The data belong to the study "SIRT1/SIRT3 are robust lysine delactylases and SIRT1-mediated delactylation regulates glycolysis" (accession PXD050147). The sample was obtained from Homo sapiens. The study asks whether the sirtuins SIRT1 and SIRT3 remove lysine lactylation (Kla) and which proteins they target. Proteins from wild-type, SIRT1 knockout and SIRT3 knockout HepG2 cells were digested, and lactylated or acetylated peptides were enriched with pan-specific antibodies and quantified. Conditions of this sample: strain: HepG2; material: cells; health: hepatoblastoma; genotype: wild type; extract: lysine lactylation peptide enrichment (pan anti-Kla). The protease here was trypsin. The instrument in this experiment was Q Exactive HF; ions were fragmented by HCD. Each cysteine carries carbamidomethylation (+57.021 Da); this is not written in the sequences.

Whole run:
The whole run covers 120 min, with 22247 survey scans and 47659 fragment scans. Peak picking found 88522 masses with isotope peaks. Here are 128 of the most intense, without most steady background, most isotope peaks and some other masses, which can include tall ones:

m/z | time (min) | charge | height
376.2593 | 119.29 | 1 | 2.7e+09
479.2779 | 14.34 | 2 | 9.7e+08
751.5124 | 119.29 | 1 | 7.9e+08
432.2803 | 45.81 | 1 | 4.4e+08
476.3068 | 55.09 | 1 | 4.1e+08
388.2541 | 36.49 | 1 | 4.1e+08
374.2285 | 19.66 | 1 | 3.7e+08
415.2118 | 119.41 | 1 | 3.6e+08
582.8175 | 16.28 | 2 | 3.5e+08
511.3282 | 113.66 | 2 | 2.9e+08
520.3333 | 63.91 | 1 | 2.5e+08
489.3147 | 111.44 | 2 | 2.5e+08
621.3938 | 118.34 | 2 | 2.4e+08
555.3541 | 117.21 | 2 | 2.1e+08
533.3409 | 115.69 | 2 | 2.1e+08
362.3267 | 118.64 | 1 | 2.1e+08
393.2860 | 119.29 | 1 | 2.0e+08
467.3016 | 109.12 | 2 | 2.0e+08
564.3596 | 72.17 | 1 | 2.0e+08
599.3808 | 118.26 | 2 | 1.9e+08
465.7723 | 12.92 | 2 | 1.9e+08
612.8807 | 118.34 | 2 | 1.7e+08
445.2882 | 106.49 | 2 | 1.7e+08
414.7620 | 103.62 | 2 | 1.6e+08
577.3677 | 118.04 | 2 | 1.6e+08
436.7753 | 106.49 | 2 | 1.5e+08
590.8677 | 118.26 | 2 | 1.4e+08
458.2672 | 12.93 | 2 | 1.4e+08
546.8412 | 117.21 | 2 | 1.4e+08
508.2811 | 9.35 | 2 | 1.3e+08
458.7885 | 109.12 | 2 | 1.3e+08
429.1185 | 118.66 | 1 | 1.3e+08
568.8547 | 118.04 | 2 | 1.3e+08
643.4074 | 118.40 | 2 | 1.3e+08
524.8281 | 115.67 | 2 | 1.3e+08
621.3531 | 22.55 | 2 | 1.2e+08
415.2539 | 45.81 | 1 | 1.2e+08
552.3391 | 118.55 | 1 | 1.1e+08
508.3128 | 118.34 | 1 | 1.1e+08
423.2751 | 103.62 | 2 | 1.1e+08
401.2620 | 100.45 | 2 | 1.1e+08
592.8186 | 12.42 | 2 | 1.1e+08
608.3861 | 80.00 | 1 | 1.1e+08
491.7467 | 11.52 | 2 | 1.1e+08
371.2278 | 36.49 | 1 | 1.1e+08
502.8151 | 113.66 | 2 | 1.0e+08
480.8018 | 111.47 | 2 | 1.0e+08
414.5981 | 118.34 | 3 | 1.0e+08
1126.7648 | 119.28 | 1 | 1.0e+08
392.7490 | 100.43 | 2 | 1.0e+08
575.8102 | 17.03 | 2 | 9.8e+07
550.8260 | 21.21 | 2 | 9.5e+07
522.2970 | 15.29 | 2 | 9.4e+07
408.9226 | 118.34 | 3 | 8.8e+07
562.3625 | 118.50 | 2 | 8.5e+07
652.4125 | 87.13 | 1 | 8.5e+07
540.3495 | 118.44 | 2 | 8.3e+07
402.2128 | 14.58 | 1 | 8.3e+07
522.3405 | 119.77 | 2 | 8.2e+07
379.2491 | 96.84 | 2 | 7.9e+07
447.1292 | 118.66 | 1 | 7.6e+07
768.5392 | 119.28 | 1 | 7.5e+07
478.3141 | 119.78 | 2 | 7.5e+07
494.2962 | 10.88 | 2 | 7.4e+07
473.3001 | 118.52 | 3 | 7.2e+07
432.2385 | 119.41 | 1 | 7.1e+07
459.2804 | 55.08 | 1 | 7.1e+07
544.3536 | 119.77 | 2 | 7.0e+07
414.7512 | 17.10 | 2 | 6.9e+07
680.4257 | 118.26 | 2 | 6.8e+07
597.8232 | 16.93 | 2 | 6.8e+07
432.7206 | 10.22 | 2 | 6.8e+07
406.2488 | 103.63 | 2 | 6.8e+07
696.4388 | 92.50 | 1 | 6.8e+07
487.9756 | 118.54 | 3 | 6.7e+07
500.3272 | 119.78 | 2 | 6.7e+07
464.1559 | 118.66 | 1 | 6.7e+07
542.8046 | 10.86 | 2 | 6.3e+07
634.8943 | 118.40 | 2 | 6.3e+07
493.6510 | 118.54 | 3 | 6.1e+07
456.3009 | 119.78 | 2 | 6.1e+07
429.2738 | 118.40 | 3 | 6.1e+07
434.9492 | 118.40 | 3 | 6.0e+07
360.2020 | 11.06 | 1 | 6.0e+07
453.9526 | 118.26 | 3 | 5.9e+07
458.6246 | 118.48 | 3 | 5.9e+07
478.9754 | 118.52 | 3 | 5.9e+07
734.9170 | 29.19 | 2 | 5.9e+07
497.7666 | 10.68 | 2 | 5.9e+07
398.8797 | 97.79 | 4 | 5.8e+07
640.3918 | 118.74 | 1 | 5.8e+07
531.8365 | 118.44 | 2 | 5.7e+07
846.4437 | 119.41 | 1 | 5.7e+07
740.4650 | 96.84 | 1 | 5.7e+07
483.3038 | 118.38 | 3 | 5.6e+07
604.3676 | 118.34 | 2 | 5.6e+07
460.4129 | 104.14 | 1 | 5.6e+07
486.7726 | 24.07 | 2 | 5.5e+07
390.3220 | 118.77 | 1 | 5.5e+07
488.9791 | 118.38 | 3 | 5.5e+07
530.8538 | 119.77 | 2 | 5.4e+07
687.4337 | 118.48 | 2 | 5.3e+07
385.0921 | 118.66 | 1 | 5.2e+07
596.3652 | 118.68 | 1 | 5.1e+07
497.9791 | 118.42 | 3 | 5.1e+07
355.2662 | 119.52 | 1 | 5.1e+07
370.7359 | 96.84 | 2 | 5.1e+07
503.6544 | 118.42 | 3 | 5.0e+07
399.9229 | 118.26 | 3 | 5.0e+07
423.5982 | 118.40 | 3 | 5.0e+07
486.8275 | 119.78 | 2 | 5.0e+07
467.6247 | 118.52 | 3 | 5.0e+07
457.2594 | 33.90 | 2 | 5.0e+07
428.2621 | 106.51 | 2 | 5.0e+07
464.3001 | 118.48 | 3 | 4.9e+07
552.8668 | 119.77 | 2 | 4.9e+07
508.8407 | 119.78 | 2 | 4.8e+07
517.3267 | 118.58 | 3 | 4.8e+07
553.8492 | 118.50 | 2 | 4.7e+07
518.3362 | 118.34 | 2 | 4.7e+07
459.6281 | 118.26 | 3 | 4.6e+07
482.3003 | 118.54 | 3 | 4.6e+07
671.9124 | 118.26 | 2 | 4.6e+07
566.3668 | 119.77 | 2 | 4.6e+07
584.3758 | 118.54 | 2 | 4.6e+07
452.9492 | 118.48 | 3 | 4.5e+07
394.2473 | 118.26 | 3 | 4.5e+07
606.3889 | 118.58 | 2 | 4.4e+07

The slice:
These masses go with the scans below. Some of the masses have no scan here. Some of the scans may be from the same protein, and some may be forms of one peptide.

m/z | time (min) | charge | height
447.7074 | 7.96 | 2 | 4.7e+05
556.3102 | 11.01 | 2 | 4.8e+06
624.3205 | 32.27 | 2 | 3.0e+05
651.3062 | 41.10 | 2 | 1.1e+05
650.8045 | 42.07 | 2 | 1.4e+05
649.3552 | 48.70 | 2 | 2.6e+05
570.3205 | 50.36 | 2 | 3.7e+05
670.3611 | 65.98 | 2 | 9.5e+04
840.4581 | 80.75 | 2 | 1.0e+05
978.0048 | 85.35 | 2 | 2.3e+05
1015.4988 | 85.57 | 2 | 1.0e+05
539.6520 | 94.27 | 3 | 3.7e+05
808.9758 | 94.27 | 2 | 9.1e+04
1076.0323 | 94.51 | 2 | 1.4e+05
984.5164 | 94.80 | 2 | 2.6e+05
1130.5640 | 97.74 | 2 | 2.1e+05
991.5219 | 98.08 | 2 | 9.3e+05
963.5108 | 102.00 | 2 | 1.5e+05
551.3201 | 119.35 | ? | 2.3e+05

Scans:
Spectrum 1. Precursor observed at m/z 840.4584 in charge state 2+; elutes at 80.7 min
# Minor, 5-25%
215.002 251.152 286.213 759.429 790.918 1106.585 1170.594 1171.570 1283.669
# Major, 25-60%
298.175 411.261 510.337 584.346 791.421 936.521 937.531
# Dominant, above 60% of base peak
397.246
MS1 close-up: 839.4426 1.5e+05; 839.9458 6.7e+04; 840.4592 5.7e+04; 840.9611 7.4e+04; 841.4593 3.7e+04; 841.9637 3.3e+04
Rank 1: VPK(+72.02)ISM(+15.99)PDVDLHLK
Chance of being right: 40%
Protein: Neuroblast differentiation-associated protein AHNAK (AHNAK, Q09666), if the peptide is right
Ions assigned: 251.152 (internal-LH), 397.246 (b3), 411.261 (internal-PK(+72.02)I), 510.337 (b4), 790.918 (y13++), 791.421 (y13++ M+1), 936.521 (y8), 937.531 (y8 M+1), 1106.585 (b10-CH4SO), 1170.594 (b10), 1283.669 (b11)

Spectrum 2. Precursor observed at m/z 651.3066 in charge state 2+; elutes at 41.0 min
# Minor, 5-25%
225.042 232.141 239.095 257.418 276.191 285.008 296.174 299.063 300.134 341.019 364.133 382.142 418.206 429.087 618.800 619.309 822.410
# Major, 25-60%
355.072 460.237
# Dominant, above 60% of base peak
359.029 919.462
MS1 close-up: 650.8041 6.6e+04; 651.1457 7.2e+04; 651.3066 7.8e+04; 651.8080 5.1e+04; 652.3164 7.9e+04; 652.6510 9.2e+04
Rank 1: FSM(+15.99)PGFK(+72.02)GEGR via the M+1 peak
Chance of being right: 40%
Protein: Neuroblast differentiation-associated protein AHNAK (AHNAK, Q09666), if the peptide is right
Ions assigned: 232.141 (y2), 364.133 (b3-H2O), 382.142 (b3), 418.206 (y4), 460.237 (y8++), 618.800 (prec-CH4SO++), 822.410 (y7), 919.462 (y8)

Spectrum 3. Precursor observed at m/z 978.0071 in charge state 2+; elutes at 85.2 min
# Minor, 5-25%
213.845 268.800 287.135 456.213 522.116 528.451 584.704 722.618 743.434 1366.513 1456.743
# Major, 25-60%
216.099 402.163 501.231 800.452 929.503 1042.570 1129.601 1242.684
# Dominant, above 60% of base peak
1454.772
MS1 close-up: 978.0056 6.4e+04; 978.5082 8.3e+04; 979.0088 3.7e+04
Rank 1: VDTNAPDLSLEGPEGK(+72.02)LK
Chance of being right: 35%
Protein: Neuroblast differentiation-associated protein AHNAK (AHNAK, Q09666), if the peptide is right
Ions assigned: 216.099 (internal-TN), 287.135 (internal-TNA), 402.163 (internal-DTNA), 501.231 (b5), 743.434 (y6), 800.452 (y7), 929.503 (y8), 1042.570 (y9), 1129.601 (y10), 1242.684 (y11), 1454.772 (y13)

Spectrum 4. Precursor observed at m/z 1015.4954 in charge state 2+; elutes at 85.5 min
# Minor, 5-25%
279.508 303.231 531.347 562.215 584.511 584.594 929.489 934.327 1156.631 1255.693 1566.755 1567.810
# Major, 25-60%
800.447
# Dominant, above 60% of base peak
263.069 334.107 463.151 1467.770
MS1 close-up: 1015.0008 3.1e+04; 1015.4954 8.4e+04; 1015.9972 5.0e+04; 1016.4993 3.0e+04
Rank 1: M(+15.99)DAEVPDVNIEGPDAK(+72.02)LK via the M+1 peak
Chance of being right: 75%
Protein: Neuroblast differentiation-associated protein AHNAK (AHNAK, Q09666), if the peptide is right
Ions assigned: 263.069 (b2), 334.107 (b3), 463.151 (b4), 531.347 (y4), 562.215 (b5), 800.447 (y7), 929.489 (y8), 1156.631 (y10), 1255.693 (y11), 1467.770 (y13)

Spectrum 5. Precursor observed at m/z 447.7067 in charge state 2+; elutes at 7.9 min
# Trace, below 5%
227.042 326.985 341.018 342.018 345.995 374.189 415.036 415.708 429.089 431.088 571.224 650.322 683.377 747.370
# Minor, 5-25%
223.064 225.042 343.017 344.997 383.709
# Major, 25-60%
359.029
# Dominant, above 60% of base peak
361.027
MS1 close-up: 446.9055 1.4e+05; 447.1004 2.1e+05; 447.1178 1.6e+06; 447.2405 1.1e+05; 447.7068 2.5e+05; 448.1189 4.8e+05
Rank 1: M(+15.99)PEM(+15.99)NIK
Chance of being right: 50%
Protein: Neuroblast differentiation-associated protein AHNAK (AHNAK, Q09666), if the peptide is right
Ions assigned: 374.189 (y6++), 415.708 (prec-CH4SO++), 650.322 (y5), 683.377 (y6-CH4SO), 747.370 (y6)

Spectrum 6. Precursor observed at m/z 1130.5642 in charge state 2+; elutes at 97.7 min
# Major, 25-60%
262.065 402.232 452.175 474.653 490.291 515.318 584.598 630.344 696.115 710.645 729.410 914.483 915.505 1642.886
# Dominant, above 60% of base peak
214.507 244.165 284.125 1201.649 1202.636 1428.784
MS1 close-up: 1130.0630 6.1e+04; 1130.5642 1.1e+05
Rank 1: GEGPEFDVNLSK(+72.02)ANVDISAPK via the M+1 peak
Chance of being right: 40%
Protein: Neuroblast differentiation-associated protein AHNAK (AHNAK, Q09666), if the peptide is right
Ions assigned: 244.165 (y2), 284.125 (internal-EGP), 402.232 (y4), 452.175 (b5-H2O), 515.318 (y5), 630.344 (y6), 729.410 (y7), 914.483 (y9), 1201.649 (y11), 1428.784 (y13), 1642.886 (y15)

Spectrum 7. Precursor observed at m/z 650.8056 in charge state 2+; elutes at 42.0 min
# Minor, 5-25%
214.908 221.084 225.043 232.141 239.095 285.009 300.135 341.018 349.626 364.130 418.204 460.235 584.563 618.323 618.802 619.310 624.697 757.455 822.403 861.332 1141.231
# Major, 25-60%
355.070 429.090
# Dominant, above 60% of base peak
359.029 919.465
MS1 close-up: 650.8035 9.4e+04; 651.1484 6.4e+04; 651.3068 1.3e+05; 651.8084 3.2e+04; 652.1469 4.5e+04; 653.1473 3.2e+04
Rank 1: FSM(+15.99)PGFK(+72.02)GEGR
Chance of being right: 75%
Protein: Neuroblast differentiation-associated protein AHNAK (AHNAK, Q09666), if the peptide is right
Ions assigned: 232.141 (y2), 364.130 (b3-H2O), 418.204 (y4), 460.235 (y8++), 618.323 (y5), 618.802 (prec-CH4SO++), 822.403 (y7), 919.465 (y8)

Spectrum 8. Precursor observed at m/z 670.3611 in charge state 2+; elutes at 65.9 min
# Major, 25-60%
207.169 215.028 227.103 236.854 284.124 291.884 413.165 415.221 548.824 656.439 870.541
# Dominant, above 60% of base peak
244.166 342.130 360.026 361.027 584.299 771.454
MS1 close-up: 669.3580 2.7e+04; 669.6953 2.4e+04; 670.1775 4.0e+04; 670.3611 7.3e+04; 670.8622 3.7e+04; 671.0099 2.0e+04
Rank 1: GEGPEVDVK(+72.02)LPK
Chance of being right: 40%
Protein: Neuroblast differentiation-associated protein AHNAK (AHNAK, Q09666), if the peptide is right
Ions assigned: 244.166 (y2), 284.124 (internal-EGP), 415.221 (internal-DVK(+72.02)), 548.824 (y9++), 656.439 (y5), 771.454 (y6), 870.541 (y7)

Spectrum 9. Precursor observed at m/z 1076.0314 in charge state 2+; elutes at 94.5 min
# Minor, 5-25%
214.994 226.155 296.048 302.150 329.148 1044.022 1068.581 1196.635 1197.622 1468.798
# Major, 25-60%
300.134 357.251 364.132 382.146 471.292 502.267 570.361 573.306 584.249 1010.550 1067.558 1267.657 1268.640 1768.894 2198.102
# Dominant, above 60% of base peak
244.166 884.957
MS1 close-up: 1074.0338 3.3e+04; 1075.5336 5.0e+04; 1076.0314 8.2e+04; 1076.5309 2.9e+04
Rank 1: FSM(+15.99)PGFK(+72.02)AEGPEVDVNLPK via the M+1 peak
Chance of being right: 90%
Protein: Neuroblast differentiation-associated protein AHNAK (AHNAK, Q09666)
Ions assigned: 226.155 (y2-H2O), 244.166 (y2), 302.150 (internal-PGF), 329.148 (internal-DVN), 357.251 (y3), 364.132 (b3-H2O), 382.146 (b3), 471.292 (y4), 502.267 (internal-PGFK(+72.02)), 570.361 (y5), 573.306 (internal-PGFK(+72.02)A), 884.957 (y16++), 1010.550 (y9), 1067.558 (y10), 1196.635 (y11), 1267.657 (y12), 1768.894 (y16)

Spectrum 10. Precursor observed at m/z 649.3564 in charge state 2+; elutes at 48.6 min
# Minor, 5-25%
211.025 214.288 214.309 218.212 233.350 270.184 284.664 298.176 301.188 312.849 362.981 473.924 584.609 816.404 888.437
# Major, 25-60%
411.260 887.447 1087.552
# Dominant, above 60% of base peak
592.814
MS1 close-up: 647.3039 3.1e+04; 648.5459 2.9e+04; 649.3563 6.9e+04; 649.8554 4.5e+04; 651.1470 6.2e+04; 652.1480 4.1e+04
Rank 1: LPK(+72.02)ADVDVSGPK
Chance of being right: 40%
Protein: Neuroblast differentiation-associated protein AHNAK (AHNAK, Q09666), if the peptide is right
Ions assigned: 270.184 (internal-PK(+72.02)-CO), 298.176 (internal-PK(+72.02)), 301.188 (y3), 411.260 (b3), 592.814 (y11++), 816.404 (y8), 887.447 (y9), 1087.552 (y10)

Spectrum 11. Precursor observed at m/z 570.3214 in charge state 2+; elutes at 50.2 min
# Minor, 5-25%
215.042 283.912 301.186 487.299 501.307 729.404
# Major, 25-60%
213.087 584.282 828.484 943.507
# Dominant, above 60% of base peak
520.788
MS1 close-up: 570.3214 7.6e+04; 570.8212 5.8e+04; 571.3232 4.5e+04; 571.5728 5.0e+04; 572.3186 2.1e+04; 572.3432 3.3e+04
Rank 1: VPDVDIK(+72.02)GPK
Chance of being right: 75%
Protein: Neuroblast differentiation-associated protein AHNAK (AHNAK, Q09666), if the peptide is right
Ions assigned: 213.087 (internal-PD), 301.186 (y3), 501.307 (y4), 520.788 (y9++), 729.404 (y6), 828.484 (y7), 943.507 (y8)

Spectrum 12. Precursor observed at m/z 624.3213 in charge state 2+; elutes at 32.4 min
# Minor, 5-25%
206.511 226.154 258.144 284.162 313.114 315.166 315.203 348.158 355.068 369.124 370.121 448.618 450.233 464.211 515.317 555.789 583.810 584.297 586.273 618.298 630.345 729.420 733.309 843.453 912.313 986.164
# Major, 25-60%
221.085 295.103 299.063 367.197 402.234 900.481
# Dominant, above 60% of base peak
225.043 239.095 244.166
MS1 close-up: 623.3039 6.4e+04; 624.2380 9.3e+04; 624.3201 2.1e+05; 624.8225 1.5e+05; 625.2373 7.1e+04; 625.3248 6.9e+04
Rank 1: M(+15.99)K(+72.02)GNVDISAPK
Chance of being right: 90%
Protein: Neuroblast differentiation-associated protein AHNAK (AHNAK, Q09666)
Ions assigned: 226.154 (y2-H2O), 244.166 (y2), 284.162 (b2-CH4SO), 315.203 (y3), 348.158 (b2), 402.234 (y4), 515.317 (y5), 618.298 (b5), 630.345 (y6), 729.420 (y7), 733.309 (b6), 843.453 (y8), 900.481 (y9)

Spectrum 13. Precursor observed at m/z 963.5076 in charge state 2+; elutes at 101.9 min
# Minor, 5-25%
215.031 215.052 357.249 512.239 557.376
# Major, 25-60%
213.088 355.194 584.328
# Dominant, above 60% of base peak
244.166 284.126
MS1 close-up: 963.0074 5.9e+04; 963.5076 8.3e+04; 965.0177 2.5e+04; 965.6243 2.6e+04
Rank 1: APDVEGQGLDWSLK(+72.02)IPK via the M+1 peak
Chance of being right: 40%
Protein: Neuroblast differentiation-associated protein AHNAK (AHNAK, Q09666), if the peptide is right
Ions assigned: 213.088 (internal-PD), 244.166 (y2), 284.126 (b3), 357.249 (y3), 512.239 (b5), 557.376 (y4)

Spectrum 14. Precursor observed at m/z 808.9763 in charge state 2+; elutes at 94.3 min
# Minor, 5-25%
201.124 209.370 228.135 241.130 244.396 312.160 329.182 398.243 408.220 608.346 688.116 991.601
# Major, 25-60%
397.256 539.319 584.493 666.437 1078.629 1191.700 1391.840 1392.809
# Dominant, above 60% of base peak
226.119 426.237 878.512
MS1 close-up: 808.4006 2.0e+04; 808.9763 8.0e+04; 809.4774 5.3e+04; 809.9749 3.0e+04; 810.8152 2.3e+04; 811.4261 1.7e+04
Rank 1: PQK(+72.02)ISIPDVGLHLK
Chance of being right: 90%
Protein: Neuroblast differentiation-associated protein AHNAK (AHNAK, Q09666)
Ions assigned: 201.124 (internal-IS), 226.119 (b2), 329.182 (internal-QK(+72.02)), 397.256 (y3), 398.243 (a3), 408.220 (b3-H2O), 426.237 (b3), 539.319 (b4), 608.346 (b5-H2O), 666.437 (y6), 878.512 (y8), 991.601 (y9), 1078.629 (y10), 1191.700 (y11), 1391.840 (y12)

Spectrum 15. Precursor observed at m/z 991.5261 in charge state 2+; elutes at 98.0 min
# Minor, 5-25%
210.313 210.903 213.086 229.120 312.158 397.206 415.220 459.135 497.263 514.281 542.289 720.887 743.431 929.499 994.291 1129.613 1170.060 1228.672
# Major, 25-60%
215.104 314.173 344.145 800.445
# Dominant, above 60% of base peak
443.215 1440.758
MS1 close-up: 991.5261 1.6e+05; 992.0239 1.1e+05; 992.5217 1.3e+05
Rank 1: VDVEVPDVSLEGPEGK(+72.02)LK
Chance of being right: 85%
Protein: Neuroblast differentiation-associated protein AHNAK (AHNAK, Q09666)
Ions assigned: 213.086 (internal-PD), 215.104 (b2), 229.120 (internal-VE), 312.158 (internal-VPD), 314.173 (b3), 344.145 (internal-DVE), 397.206 (internal-LEGP), 415.220 (a4), 443.215 (b4), 542.289 (b5), 720.887 (y13++), 743.431 (y6), 800.445 (y7), 929.499 (y8), 1129.613 (y10), 1228.672 (y11), 1440.758 (y13)

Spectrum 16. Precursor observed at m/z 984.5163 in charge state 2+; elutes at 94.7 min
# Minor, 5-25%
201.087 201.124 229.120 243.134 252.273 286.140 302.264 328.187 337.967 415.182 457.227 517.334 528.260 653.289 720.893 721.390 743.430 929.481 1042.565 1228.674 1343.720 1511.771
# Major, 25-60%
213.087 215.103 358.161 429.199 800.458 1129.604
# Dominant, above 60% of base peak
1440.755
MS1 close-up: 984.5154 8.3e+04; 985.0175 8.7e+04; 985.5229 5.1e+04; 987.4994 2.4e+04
Rank 1: VDIEAPDVSLEGPEGK(+72.02)LK
Chance of being right: 90%
Protein: Neuroblast differentiation-associated protein AHNAK (AHNAK, Q09666)
Ions assigned: 201.087 (internal-EA), 201.124 (internal-SL), 213.087 (internal-PD), 215.103 (b2), 229.120 (internal-DI), 243.134 (internal-IE), 328.187 (b3), 358.161 (internal-DIE), 429.199 (internal-DIEA), 457.227 (b4), 517.334 (y4), 528.260 (b5), 720.893 (y13++), 721.390 (y13++ M+1), 743.430 (y6), 800.458 (y7), 929.481 (y8), 1042.565 (y9), 1129.604 (y10), 1228.674 (y11), 1343.720 (y12), 1440.755 (y13), 1511.771 (y14)

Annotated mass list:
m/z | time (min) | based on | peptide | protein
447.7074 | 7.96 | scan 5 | M(+15.99)PEM(+15.99)NIK (uncertain) | AHNAK, if the peptide is right
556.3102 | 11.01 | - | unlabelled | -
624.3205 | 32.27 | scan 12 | M(+15.99)K(+72.02)GNVDISAPK | AHNAK
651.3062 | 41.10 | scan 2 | FSM(+15.99)PGFK(+72.02)GEGR via the M+1 peak (only a guess) | AHNAK, if the peptide is right
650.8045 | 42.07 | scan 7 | FSM(+15.99)PGFK(+72.02)GEGR (uncertain) | AHNAK, if the peptide is right
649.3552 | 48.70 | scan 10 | LPK(+72.02)ADVDVSGPK (only a guess) | AHNAK, if the peptide is right
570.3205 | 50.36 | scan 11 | VPDVDIK(+72.02)GPK (uncertain) | AHNAK, if the peptide is right
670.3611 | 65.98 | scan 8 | GEGPEVDVK(+72.02)LPK (only a guess) | AHNAK, if the peptide is right
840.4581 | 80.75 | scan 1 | VPK(+72.02)ISM(+15.99)PDVDLHLK (only a guess) | AHNAK, if the peptide is right
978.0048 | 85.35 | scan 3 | VDTNAPDLSLEGPEGK(+72.02)LK (only a guess) | AHNAK, if the peptide is right
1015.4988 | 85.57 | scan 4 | M(+15.99)DAEVPDVNIEGPDAK(+72.02)LK via the M+1 peak (uncertain) | AHNAK, if the peptide is right
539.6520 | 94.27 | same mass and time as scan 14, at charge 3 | PQK(+72.02)ISIPDVGLHLK | AHNAK
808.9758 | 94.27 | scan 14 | PQK(+72.02)ISIPDVGLHLK | AHNAK
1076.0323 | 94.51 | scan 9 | FSM(+15.99)PGFK(+72.02)AEGPEVDVNLPK via the M+1 peak | AHNAK
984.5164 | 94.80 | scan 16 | VDIEAPDVSLEGPEGK(+72.02)LK | AHNAK
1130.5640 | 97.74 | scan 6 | GEGPEFDVNLSK(+72.02)ANVDISAPK via the M+1 peak (only a guess) | AHNAK, if the peptide is right
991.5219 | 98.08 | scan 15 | VDVEVPDVSLEGPEGK(+72.02)LK | AHNAK
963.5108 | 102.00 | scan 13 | APDVEGQGLDWSLK(+72.02)IPK via the M+1 peak (only a guess) | AHNAK, if the peptide is right
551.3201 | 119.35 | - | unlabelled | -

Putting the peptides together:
- Scans 9, 12, 14, 15 and 16: 5 peptides of Neuroblast differentiation-associated protein AHNAK (AHNAK, Q09666). These scans cover residues 885-903, 1081-1091, 1162-1179, 1290-1307 and 1448-1461 of its 5890 residues. Scans 1, 2, 3, 4, 5, 6, 7, 8, 10, 11 and 13 may belong here too.